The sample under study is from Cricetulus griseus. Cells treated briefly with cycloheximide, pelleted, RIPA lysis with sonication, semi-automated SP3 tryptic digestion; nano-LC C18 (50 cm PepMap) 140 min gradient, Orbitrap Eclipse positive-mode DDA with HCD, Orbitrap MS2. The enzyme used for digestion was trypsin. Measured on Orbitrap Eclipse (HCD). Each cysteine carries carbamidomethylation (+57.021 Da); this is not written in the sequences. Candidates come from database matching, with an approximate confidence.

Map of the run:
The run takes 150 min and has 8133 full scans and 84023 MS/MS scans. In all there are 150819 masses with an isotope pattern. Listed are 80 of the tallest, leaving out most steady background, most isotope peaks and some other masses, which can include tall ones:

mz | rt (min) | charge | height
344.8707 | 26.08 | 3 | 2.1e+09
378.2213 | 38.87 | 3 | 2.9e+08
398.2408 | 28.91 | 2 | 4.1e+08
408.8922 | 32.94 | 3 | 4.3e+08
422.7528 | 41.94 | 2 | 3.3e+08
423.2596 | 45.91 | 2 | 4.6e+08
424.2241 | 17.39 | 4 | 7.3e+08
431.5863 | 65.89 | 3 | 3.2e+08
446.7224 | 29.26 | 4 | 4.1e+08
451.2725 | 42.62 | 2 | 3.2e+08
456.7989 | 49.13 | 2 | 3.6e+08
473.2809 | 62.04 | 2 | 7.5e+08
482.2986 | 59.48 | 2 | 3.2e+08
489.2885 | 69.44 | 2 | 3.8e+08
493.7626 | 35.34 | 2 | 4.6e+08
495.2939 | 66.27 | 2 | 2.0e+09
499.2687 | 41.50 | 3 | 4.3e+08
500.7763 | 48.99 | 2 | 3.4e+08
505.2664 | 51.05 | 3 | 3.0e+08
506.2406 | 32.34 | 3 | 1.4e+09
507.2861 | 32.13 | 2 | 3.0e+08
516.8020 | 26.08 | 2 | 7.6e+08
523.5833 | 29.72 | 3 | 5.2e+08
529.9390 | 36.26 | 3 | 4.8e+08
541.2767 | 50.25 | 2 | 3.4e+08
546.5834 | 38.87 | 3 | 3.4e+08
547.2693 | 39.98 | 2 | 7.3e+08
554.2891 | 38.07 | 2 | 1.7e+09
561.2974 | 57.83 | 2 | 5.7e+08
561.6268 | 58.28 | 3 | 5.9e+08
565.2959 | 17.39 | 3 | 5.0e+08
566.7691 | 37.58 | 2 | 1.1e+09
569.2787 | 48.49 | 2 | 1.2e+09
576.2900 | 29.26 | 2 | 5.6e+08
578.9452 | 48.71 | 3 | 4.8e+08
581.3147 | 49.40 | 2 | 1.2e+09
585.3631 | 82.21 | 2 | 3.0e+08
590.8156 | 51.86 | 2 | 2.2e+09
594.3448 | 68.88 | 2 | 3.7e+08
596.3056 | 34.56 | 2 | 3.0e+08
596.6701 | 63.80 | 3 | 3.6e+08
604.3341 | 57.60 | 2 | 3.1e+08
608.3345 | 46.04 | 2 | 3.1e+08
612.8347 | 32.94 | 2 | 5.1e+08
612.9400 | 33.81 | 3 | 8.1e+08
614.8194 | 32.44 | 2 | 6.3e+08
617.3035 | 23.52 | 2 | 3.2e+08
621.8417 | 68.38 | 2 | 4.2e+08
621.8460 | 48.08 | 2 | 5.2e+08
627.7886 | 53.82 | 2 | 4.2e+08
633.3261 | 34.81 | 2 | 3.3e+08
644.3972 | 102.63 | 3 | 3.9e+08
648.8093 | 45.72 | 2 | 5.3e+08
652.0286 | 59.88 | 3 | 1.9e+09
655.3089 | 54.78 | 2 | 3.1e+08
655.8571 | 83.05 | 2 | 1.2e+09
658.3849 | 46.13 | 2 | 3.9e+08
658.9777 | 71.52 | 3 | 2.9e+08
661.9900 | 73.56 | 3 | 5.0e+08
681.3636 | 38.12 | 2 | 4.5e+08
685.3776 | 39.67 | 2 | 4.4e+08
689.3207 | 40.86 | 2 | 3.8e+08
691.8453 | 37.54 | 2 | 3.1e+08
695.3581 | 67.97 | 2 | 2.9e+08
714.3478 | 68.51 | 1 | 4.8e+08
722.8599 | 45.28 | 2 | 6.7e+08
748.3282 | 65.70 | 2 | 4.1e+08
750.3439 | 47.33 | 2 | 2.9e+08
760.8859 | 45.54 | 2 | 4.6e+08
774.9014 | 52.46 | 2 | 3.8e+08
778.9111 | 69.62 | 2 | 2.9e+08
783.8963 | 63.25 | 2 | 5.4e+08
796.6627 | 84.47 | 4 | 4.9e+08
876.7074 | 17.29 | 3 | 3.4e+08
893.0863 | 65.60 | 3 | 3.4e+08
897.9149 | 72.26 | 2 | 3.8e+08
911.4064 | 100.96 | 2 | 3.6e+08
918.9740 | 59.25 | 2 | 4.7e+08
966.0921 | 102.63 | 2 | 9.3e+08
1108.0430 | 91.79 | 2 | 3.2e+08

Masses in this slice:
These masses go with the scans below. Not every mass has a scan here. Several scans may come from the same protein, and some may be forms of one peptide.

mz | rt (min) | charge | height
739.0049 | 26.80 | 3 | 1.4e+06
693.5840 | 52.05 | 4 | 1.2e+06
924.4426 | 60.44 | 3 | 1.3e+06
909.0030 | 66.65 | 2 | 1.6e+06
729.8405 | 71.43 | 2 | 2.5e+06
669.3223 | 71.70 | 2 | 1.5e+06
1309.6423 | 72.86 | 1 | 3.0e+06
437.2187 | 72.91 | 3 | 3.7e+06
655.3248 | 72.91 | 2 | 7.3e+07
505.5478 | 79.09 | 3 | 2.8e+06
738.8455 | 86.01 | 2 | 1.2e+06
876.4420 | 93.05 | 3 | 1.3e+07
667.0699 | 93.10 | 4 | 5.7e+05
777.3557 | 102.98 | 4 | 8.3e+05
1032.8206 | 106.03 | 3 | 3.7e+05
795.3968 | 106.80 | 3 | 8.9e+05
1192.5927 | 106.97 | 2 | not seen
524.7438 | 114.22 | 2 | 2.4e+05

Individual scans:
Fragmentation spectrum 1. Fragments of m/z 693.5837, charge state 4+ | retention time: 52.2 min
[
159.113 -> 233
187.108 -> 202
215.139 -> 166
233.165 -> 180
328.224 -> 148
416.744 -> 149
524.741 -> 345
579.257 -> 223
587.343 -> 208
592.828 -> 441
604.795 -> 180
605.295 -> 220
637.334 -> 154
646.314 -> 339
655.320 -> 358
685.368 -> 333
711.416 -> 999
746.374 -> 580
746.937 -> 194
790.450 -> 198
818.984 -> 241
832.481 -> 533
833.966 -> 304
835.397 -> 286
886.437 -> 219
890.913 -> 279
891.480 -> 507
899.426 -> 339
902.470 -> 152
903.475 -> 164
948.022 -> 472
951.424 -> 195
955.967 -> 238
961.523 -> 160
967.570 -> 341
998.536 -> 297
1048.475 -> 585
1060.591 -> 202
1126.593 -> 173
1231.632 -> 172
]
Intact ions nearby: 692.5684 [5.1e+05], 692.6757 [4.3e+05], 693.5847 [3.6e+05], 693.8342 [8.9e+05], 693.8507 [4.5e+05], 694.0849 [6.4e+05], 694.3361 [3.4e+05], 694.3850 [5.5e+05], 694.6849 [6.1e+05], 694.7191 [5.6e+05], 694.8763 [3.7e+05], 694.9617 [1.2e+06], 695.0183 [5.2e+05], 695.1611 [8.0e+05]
Peak assignments: -
Suggested sequence: no confident match

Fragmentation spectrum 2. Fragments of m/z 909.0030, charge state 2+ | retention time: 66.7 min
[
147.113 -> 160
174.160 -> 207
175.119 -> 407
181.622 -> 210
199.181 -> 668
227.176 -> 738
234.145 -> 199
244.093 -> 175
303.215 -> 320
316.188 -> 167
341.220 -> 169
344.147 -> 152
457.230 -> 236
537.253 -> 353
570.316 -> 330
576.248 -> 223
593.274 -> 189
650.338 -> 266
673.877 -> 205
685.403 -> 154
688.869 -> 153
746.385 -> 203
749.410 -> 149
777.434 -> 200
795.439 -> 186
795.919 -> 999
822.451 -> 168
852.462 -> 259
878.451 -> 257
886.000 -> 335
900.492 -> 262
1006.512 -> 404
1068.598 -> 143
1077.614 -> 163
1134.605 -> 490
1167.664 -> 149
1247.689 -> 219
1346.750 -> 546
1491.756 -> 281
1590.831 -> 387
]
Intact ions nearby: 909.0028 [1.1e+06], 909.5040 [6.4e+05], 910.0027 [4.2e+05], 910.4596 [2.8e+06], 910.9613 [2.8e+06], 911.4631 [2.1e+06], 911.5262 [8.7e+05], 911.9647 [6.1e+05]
Peak assignments:
147.113	y1 +K
234.145	y2 +S
537.253	y5 +S(fo)TS
650.338	y6 +I
749.410	y7 +V
878.451	y8 +E
1006.512	y9 +Q
1134.605	y10 +K
1247.689	y11 +L
688.869	y12^2 +E
1491.756	y13 +D
746.385	y13^2
1590.831	y14 +V
795.919	y14^2
852.462	y15^2 +I
227.176	b2 +II
570.316	b5 +VDE
1068.598	b9
1167.664	b10 +V
199.181	a2
900.492	prec-NH3^2
344.147	int VDE
457.230	int IVDE
Suggested sequence: IIVDELKQEVIS(fo)TSSK (very weak); else IIVDELKQEVISTS(fo)SK (very weak); else IIVDELKQEVIST(fo)SSK (very weak)
Protein: Small ribosomal subunit protein RACK1 (Rack1, A0A8C2MBB0)

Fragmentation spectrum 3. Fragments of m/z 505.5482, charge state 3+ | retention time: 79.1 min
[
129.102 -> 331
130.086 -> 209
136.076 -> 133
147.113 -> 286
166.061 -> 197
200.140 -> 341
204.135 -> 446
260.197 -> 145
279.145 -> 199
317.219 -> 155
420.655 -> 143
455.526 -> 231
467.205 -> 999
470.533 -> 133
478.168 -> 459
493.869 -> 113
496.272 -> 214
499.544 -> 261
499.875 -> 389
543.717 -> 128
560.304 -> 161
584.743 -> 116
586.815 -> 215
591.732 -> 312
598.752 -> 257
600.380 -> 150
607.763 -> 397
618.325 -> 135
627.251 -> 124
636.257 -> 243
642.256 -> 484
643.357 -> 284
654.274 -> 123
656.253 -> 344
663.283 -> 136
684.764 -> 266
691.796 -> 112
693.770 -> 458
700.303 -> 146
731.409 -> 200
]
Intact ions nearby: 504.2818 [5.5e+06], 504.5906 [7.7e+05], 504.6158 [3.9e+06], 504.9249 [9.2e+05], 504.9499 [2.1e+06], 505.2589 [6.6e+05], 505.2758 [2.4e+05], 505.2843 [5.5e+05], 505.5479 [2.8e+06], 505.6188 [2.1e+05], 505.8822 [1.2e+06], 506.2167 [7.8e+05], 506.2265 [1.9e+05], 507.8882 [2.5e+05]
Peak assignments:
147.113	y1 +K
204.135	y2 +G
560.304	y5 +LNE
607.763	y10^2
700.303	y12^2 +GQ
467.205	y12^3
129.102	y1-H2O
130.086	y1-NH3
663.283	y11-NH3^2
691.796	y12-NH3^2
499.544	prec-H2O^3
499.875	prec-NH3^3
Suggested sequence: DGQAMLWDLNEGK + a calcium ion in place of two protons (+37.947 Da) (site open) (weak)
Protein: Small ribosomal subunit protein RACK1 (Rack1, A0A8C2MBB0), if the peptide is right

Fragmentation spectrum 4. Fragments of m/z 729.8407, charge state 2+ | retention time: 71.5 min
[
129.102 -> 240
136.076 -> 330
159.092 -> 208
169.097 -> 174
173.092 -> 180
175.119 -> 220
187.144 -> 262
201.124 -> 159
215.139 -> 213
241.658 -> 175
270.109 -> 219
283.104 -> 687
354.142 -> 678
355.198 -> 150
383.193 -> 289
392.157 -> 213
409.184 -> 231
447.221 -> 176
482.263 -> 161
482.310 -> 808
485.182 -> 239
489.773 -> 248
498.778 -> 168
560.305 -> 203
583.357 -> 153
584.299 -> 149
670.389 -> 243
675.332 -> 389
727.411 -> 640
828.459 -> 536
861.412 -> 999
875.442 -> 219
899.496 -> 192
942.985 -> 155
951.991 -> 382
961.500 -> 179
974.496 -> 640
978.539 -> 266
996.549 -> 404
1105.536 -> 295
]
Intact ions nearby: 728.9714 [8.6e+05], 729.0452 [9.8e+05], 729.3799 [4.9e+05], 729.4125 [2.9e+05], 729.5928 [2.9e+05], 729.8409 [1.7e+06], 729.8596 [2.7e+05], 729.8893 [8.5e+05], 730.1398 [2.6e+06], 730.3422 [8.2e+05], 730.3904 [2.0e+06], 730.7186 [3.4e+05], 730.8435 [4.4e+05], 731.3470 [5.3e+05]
Peak assignments:
447.221	y4
560.305	y5 +L
675.332	y6 +D
861.412	y7 +W
974.496	y8 +L
1105.536	y9 +M
283.104	b3 +D(-h2o)GQ
354.142	b4 +A
485.182	b5 +M
129.102	y1-H2O
159.092	Imm-W
Suggested sequence: D(-h2o)GQAMLWDLNEGK (strong)
Protein: Small ribosomal subunit protein RACK1 (Rack1, A0A8C2MBB0)

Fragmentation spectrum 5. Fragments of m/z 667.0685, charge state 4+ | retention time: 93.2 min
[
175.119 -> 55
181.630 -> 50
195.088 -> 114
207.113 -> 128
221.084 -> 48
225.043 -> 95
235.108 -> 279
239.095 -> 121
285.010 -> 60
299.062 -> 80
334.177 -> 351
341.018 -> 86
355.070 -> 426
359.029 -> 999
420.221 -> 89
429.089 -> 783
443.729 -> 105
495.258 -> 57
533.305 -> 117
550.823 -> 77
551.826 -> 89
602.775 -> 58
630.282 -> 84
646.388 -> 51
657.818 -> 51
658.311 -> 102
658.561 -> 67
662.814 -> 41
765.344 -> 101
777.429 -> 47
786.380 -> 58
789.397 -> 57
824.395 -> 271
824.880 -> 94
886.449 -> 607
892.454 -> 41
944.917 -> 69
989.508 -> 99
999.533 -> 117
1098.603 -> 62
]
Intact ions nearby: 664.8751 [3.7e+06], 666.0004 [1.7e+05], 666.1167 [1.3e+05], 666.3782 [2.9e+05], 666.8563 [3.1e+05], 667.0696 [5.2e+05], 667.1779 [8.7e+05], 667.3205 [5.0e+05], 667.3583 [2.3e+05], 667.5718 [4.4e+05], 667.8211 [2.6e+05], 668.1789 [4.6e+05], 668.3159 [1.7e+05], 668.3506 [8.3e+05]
Peak assignments: -
Suggested sequence: unassigned

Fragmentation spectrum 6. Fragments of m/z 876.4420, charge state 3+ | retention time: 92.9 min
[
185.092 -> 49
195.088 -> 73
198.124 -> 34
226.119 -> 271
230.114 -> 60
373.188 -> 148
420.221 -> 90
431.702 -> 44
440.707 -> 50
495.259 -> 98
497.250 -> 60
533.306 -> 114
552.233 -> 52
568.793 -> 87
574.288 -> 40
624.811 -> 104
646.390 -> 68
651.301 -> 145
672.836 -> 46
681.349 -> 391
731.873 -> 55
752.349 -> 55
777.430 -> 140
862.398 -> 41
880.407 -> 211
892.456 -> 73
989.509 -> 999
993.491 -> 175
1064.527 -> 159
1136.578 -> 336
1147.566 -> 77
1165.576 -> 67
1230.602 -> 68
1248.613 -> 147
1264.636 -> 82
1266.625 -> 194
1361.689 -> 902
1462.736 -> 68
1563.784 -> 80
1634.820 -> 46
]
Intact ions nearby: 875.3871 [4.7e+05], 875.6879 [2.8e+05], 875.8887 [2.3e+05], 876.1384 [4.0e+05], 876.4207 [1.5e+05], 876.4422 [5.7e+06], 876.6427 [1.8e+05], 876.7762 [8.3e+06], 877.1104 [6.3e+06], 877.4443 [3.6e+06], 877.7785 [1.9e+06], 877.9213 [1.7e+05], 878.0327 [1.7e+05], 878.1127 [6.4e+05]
Peak assignments:
420.221	y4
533.306	y5 +L
646.390	y6 +I
777.430	y7 +M
892.456	y8 +D
989.509	y9 +P
495.259	y9^2
1136.578	y10 +F
568.793	y10^2
1264.636	y11 +Q
1361.689	y12 +P
681.349	y12^2
1462.736	y13 +T
731.873	y13^2
1563.784	y14 +T
1634.820	y15 +A
195.088	b2 +GH
552.233	b5 +NGW
651.301	b6 +V
752.349	b7 +T
880.407	b8 +Q
440.707	b8^2
993.491	b9 +I
497.250	b9^2
1064.527	b10 +A
1165.576	b11 +T
1266.625	b12 +T
672.836	y12-NH3^2
862.398	b8-H2O
431.702	b8-H2O^2
1147.566	b11-H2O
574.288	b11-H2O^2
1248.613	b12-H2O
624.811	b12-H2O^2
198.124	int PQ-CO
226.119	int PQ
230.114	int TQ
373.188	int PQF
Suggested sequence: GHNGWVTQIATTPQFPDMILSASR (very strong)
Protein: Small ribosomal subunit protein RACK1 (Rack1, A0A8C2MBB0)

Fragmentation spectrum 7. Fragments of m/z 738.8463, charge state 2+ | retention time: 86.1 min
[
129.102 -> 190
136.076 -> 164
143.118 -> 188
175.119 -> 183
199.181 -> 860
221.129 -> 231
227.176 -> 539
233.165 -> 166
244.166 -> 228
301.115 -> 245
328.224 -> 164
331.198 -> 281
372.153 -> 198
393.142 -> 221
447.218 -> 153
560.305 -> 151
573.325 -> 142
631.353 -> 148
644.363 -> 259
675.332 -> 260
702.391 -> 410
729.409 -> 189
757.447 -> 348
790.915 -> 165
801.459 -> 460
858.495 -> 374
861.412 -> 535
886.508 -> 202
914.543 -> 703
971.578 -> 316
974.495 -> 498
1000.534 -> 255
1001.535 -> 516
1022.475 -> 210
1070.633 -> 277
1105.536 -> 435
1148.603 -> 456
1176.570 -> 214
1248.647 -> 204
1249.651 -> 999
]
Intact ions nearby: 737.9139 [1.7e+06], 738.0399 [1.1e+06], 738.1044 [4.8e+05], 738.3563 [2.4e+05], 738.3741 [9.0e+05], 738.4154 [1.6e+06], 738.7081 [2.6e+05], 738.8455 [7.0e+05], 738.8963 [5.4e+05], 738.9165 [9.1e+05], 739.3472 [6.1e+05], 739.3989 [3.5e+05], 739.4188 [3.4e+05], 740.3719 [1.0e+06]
Against scan 4, this peptide measures about 18.01 Da heavier. The peaks in common include that scan's y4, y5, y6, y7, y8 and y9. Shifted by that mass: that scan's b3 to 301.115, b4 to 372.153.
Peak assignments:
447.218	y4
560.305	y5 +L
675.332	y6 +D
861.412	y7 +W
974.495	y8 +L
1105.536	y9 +M
1176.570	y10 +A
301.115	b3 +DGQ
372.153	b4 +A
129.102	y1-H2O
Suggested sequence: DGQAMLWDLNEGK (very strong)
Protein: Small ribosomal subunit protein RACK1 (Rack1, A0A8C2MBB0)
Likely co-fragmented peptide: ILTFDQLALESPK (2+, m/z 737.91): b2 227.176, y2 244.166, b3 328.224, y3 331.198, y5 573.325, y6 644.363, y7 757.447, y9 1000.534, y11 1248.647

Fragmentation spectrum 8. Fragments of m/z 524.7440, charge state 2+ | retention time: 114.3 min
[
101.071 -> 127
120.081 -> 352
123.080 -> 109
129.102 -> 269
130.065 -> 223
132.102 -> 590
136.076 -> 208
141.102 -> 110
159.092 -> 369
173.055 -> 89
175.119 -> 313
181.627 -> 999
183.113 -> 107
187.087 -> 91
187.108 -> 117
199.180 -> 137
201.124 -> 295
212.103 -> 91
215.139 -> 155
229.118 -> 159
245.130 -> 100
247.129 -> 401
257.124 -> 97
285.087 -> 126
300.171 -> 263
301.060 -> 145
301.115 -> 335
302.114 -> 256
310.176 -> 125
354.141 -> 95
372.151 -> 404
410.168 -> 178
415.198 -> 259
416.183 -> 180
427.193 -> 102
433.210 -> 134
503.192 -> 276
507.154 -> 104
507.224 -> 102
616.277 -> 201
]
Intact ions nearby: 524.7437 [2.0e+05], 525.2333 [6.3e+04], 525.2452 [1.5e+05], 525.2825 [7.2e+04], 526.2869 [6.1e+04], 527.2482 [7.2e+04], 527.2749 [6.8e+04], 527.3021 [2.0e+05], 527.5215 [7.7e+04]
Against scan 7, the neutral mass is about 428.20 Da lighter. The peaks in common include that scan's b3 and b4. Moved by the same mass: scan 7's y5 to 132.102 (y1 here), y6 to 247.129 (y2 here), y7 to 433.210 (y3 here).
Peak assignments:
132.102	y1 +L
247.129	y2 +D
433.210	y3 +W
173.055	b2 +DG
301.115	b3 +Q
372.151	b4 +A
503.192	b5 +M
616.277	b6 +L
229.118	y2-H2O
415.198	y3-H2O
354.141	b4-H2O
257.124	int GQA
101.071	Imm-Q
159.092	Imm-W
Suggested sequence: DGQAMLWDL (very strong)
Protein: Small ribosomal subunit protein RACK1 (Rack1, A0A8C2MBB0)

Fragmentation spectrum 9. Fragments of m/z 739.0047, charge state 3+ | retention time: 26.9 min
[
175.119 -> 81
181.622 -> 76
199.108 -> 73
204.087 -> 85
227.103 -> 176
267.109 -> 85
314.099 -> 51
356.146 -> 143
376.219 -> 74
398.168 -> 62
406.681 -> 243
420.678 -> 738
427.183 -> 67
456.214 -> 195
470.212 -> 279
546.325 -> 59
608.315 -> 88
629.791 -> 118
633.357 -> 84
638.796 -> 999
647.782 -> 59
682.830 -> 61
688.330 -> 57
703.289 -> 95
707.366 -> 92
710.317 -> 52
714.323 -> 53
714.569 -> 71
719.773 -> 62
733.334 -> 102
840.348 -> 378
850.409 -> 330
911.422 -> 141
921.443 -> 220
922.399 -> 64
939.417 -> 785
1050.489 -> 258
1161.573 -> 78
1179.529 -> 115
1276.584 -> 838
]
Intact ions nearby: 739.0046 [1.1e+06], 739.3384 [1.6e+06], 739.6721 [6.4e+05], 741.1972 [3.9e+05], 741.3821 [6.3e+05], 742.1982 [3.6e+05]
Peak assignments:
376.219	y4
546.325	y6 +GL
633.357	y7 +S
850.409	y9 +GC
921.443	y10 +A
1050.489	y11 +E
1179.529	y12 +E
1276.584	y13 +P
638.796	y13^2
688.330	y14^2 +V
703.289	b6
840.348	b7 +H
420.678	b7^2
939.417	b8 +V
470.212	b8^2
647.782	b11^2 +PEE
629.791	y13-H2O^2
314.099	b3-H2O
922.399	b8-NH3
911.422	a8
733.334	prec-NH3^3
199.108	int PE-CO
227.103	int PE
356.146	int PEE
427.183	int PEEA
Suggested sequence: DSEKENHVPEEAGCSGLGTAK (very strong)
Protein: PCNA-associated factor (Pclaf, G3IFS3)

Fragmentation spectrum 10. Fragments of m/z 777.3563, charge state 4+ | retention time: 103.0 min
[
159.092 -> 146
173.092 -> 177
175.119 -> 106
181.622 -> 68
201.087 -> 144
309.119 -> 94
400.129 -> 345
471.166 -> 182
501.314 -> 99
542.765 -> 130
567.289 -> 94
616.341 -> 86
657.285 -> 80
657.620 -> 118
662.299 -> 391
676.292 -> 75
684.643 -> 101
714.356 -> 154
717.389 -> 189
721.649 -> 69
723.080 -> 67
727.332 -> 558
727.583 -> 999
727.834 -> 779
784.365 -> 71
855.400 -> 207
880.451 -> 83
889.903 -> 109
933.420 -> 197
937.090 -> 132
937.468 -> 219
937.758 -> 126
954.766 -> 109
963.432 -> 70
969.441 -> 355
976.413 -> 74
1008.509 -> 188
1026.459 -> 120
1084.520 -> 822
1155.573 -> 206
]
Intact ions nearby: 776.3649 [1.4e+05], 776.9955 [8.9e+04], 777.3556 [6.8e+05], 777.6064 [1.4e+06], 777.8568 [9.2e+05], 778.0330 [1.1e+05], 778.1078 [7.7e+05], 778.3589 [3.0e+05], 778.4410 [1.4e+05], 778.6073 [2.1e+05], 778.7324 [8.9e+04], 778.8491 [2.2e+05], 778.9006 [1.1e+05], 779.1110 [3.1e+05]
Peak assignments:
175.119	y1 +R
501.314	y4 +NLV
616.341	y5 +D
717.389	y6 +T
880.451	y7 +Y
937.468	y8 +G
1008.509	y9 +A
1155.573	y10 +F
889.903	y16^2
933.420	y17^2 +S
1026.459	y18^2 +W
727.332	y26^4
201.087	b2 +AE
173.092	a2
159.092	Imm-W
727.583	y26^4 13C
727.834	y26^4 13C2
Suggested sequence: AEPPQCTSLAWSADGQTLFAGYTDNLVR with a potassium ion in place of a proton (+37.956 Da) (unlocalised) (weak)
Protein: Small ribosomal subunit protein RACK1 (Rack1, A0A8C2MBB0), if the peptide is right

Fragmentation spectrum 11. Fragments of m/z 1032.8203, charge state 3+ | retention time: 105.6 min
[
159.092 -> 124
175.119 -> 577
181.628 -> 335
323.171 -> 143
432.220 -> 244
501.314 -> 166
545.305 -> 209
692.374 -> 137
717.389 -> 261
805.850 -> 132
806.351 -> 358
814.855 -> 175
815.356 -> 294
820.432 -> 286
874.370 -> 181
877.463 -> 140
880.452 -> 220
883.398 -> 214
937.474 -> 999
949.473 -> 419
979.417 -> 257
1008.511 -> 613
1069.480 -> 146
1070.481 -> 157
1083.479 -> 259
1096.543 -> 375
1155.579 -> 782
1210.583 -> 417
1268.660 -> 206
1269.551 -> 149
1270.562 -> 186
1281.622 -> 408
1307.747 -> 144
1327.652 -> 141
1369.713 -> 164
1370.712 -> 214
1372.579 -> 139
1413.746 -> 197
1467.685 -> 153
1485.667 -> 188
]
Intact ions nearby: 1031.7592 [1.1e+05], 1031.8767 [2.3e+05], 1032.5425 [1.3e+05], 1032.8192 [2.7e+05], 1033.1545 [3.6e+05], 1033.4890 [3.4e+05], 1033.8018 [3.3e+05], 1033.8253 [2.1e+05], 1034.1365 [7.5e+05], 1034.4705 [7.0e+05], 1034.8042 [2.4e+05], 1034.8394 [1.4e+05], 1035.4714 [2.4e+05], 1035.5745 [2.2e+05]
Peak assignments:
175.119	y1 +R
501.314	y4 +NLV
717.389	y6 +TD
880.452	y7 +Y
937.474	y8 +G
1008.511	y9 +A
1155.579	y10 +F
1268.660	y11 +L
1369.713	y12 +T
1083.479	b10
1269.551	b11 +W
432.220	y7-NH3^2
323.171	int PPQ
159.092	Imm-W
1270.562	b11 13C
1370.712	y12 13C
Suggested sequence: AEPPQCTS(fo)LAWSADGQTLFAGYTDNLVR (very weak); else AEPPQCT(fo)SLAWSADGQTLFAGYTDNLVR (very weak); else (fo)-AEPPQCTSLAWSADGQTLFAGYTDNLVR (very weak)
Protein: Small ribosomal subunit protein RACK1 (Rack1, A0A8C2MBB0), if the peptide is right

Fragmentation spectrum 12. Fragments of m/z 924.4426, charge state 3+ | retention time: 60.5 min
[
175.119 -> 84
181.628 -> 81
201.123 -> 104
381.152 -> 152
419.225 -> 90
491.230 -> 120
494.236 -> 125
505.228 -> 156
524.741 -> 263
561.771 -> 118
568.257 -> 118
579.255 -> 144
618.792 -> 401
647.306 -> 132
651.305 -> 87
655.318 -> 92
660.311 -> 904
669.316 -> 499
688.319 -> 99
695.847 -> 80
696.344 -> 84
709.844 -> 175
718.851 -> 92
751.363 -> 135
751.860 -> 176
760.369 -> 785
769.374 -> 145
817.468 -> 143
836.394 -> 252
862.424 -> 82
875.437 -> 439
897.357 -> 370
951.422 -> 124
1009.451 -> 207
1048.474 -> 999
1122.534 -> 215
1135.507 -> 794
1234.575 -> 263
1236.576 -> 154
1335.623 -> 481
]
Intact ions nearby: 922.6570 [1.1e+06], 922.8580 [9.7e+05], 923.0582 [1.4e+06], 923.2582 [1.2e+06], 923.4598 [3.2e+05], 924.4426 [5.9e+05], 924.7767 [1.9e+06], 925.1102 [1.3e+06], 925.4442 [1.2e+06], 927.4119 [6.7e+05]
Peak assignments:
419.225	y5
579.255	y6 +C
836.394	y9 +GSL
951.422	y10 +D
1048.474	y11 +P
524.741	y11^2
1135.507	y12 +S
568.257	y12^2
1234.575	y13 +V
1335.623	y14 +T
381.152	b3 +(fo)-TNH
494.236	b4 +I
688.319	b6 +GH
1009.451	b9 +TGY
505.228	b9^2
1122.534	b10 +L
561.771	b10^2
1236.576	b11 +N
618.792	b11^2
669.316	b12^2 +T
718.851	b13^2 +V
769.374	b14^2 +T
862.424	b16^2 +VS
660.311	b12-H2O^2
709.844	b13-H2O^2
760.369	b14-H2O^2
201.123	int TV
Suggested sequence: (fo)-TNHIGHTGYLNTVTVSPDGSLCASGGK (weak); else T(fo)NHIGHTGYLNTVTVSPDGSLCASGGK (weak)
Protein: Small ribosomal subunit protein RACK1 (Rack1, A0A8C2MBB0)

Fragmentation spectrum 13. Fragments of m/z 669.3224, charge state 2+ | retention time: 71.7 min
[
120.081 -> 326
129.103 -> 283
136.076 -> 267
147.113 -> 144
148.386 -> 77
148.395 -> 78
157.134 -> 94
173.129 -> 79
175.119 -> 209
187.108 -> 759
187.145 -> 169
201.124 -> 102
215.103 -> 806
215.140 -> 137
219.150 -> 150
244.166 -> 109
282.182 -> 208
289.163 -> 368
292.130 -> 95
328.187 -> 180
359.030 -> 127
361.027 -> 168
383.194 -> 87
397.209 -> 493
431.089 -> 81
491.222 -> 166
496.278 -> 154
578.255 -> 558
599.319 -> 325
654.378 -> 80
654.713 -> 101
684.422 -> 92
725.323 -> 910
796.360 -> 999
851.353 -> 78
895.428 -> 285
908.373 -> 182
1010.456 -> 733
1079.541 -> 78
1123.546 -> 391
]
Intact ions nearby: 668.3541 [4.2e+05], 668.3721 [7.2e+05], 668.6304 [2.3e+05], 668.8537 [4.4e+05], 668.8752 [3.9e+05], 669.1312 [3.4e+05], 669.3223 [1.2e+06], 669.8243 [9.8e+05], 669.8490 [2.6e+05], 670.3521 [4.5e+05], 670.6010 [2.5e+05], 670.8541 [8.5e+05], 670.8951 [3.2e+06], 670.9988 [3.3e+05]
Peak assignments:
175.119	y1 +R
289.163	y2 +N
491.222	y4 +SD
578.255	y5 +S
725.323	y6 +F
796.360	y7 +A
895.428	y8 +V
1010.456	y9 +S(fo)
1123.546	y10 +L
215.103	b2 +DV
328.187	b3 +L
187.108	a2
120.081	Imm-F
Suggested sequence: DVLS(fo)VAFSSDNR (strong)
Protein: Small ribosomal subunit protein RACK1 (Rack1, A0A8C2MBB0)

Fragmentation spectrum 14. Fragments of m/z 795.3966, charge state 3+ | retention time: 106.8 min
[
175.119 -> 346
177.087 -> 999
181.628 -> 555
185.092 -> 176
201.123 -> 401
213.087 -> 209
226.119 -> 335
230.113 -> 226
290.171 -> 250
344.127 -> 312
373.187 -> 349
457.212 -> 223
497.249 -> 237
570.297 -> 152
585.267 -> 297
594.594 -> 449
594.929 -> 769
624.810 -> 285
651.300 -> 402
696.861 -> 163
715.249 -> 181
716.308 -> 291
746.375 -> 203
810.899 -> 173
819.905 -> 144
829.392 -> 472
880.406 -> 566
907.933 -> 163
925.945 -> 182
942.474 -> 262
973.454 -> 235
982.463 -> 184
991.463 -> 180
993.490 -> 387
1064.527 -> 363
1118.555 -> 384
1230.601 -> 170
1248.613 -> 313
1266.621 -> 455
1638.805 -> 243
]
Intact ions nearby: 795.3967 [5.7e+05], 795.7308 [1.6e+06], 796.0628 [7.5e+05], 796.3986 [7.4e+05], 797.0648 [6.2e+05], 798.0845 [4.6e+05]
Against scan 6, this peptide measures about 243.14 Da lighter. The peaks in common include scan 6's b6, b8, b9, b9^2, b10 and b12. Shifted by that mass: that scan's y4 to 177.087 (y2 here), y5 to 290.171 (y3 here), y9 to 746.375 (y7 here), y12 to 1118.555 (y10 here).
Peak assignments:
177.087	y2 +SA
290.171	y3 +L
746.375	y7
1118.555	y10 +PQF
651.300	b6
880.406	b8 +TQ
993.490	b9 +I
497.249	b9^2
1064.527	b10 +A
1266.621	b12 +TT
1638.805	b15 +PQF
819.905	b15^2
925.945	b17^2 +PD
991.463	b18^2 +M
1248.613	b12-H2O
624.810	b12-H2O^2
810.899	b15-H2O^2
982.463	b18-H2O^2
185.092	int PD-CO
201.123	int VT
213.087	int PD
226.119	int PQ
230.113	int TQ
344.127	int PDM
373.187	int PQF
457.212	int PDMI
570.297	int PDMIL
585.267	int PQFPD
716.308	int PQFPDM
Suggested sequence: GHNGWVTQIATTPQFPDMILSA (strong)
Protein: Small ribosomal subunit protein RACK1 (Rack1, A0A8C2MBB0)

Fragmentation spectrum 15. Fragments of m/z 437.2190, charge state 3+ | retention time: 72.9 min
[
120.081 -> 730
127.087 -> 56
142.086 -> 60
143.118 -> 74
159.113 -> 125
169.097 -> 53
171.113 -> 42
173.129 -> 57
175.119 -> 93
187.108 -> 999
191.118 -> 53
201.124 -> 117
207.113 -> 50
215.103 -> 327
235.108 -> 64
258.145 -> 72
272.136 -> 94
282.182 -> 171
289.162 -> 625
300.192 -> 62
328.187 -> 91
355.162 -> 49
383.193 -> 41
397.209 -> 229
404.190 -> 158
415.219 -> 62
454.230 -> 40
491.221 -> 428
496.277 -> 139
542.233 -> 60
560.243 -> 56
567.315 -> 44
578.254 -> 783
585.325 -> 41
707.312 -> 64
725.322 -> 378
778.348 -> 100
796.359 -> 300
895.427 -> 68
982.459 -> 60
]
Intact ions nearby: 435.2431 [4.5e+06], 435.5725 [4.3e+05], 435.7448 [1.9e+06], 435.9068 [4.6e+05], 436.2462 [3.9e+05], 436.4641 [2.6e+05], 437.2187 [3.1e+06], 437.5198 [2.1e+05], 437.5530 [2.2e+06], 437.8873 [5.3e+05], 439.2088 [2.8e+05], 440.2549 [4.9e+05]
Compared with scan 13, the neutral mass is about 28.00 Da lighter. The peaks in common include scan 13's b3, y1, y2, y4, y5, y6, y7 and y8. Shifted by that mass: scan 13's y9 to 982.459.
Peak assignments:
175.119	y1 +R
289.162	y2 +N
404.190	y3 +D
491.221	y4 +S
578.254	y5 +S
725.322	y6 +F
796.359	y7 +A
895.427	y8 +V
982.459	y9 +S
215.103	b2 +DV
328.187	b3 +L
415.219	b4 +S
585.325	b6 +VA
272.136	y2-NH3
560.243	y5-H2O
707.312	y6-H2O
778.348	y7-H2O
397.209	b4-H2O
496.277	b5-H2O
567.315	b6-H2O
187.108	a2
300.192	a3
143.118	int VA-CO
171.113	int VA
173.129	int LS-CO
201.124	int LS
207.113	int FS-CO
235.108	int FS
258.145	int SVA
120.081	Imm-F
Suggested sequence: DVLSVAFSSDNR (very strong)
Protein: Small ribosomal subunit protein RACK1 (Rack1, A0A8C2MBB0)

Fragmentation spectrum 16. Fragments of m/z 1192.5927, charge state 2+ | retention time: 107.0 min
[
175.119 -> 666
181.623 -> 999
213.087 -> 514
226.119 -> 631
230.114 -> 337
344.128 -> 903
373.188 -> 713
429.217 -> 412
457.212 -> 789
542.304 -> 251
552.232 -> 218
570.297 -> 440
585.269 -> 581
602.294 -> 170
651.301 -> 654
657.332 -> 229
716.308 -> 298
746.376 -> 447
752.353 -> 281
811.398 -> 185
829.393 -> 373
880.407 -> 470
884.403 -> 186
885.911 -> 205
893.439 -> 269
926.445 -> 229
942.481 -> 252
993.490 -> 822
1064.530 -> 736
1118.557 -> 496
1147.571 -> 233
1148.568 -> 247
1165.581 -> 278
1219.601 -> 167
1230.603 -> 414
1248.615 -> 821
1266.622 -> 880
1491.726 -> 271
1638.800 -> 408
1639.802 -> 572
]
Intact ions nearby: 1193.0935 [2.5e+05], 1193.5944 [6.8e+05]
Same neutral mass as scan 14, in a different charge state and at about the same time. Recurring here: that scan's b6, b8, b9, b10, b12, b15, y7 and y10.
Peak assignments:
746.376	y7
893.439	y8 +F
1118.557	y10 +PQ
1219.601	y11 +T
552.232	b5
651.301	b6 +V
752.353	b7 +T
880.407	b8 +Q
993.490	b9 +I
1064.530	b10 +A
1165.581	b11 +T
1266.622	b12 +T
1491.726	b14 +PQ
1638.800	b15 +F
1147.571	b11-H2O
1248.615	b12-H2O
811.398	b15-NH3^2
213.087	int PD
226.119	int PQ
230.114	int TQ
344.128	int PDM
373.188	int PQF
457.212	int PDMI
570.297	int PDMIL
585.269	int PQFPD
657.332	int PDMILS
716.308	int PQFPDM
1148.568	b11-H2O 13C
1639.802	b15 13C
Suggested sequence: GHNGWVTQIATTPQFPDMILSA (strong)
Protein: Small ribosomal subunit protein RACK1 (Rack1, A0A8C2MBB0)

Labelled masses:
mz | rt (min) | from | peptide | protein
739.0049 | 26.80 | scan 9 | DSEKENHVPEEAGCSGLGTAK | Pclaf
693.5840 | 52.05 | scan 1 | unknown | -
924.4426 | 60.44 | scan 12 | (fo)-TNHIGHTGYLNTVTVSPDGSLCASGGK (site uncertain) | Rack1
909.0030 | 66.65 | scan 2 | IIVDELKQEVIS(fo)TSSK (site uncertain) | Rack1
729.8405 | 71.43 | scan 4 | D(-h2o)GQAMLWDLNEGK | Rack1
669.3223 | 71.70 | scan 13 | DVLS(fo)VAFSSDNR | Rack1
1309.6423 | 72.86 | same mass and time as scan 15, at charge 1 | DVLSVAFSSDNR | Rack1
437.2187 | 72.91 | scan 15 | DVLSVAFSSDNR | Rack1
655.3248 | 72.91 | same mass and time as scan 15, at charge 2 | DVLSVAFSSDNR | Rack1
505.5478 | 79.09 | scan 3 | DGQAMLWDLNEGK with a calcium ion in place of two protons (+37.947 Da); the site is not settled (only a guess) | Rack1, if the peptide is right
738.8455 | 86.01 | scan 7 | DGQAMLWDLNEGK | Rack1
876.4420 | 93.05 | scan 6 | GHNGWVTQIATTPQFPDMILSASR | Rack1
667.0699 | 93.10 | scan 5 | unknown | -
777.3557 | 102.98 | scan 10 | AEPPQCTSLAWSADGQTLFAGYTDNLVR with a potassium ion in place of a proton (+37.956 Da) (unlocalised) (only a guess) | Rack1, if the peptide is right
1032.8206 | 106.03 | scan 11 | AEPPQCTS(fo)LAWSADGQTLFAGYTDNLVR (only a guess) | Rack1, if the peptide is right
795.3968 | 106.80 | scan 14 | GHNGWVTQIATTPQFPDMILSA | Rack1
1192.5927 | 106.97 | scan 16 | GHNGWVTQIATTPQFPDMILSA | Rack1
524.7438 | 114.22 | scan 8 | DGQAMLWDL | Rack1

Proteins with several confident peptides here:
- Scans 2, 4, 6, 7, 8, 12, 13, 14, 15 and 16: 7 peptides of Small ribosomal subunit protein RACK1 (Rack1, A0A8C2MBB0). These scans cover residues 13-36, 107-118, 186-225 and 265-280 of its 317 residues. Scans 3, 10 and 11 may belong here too.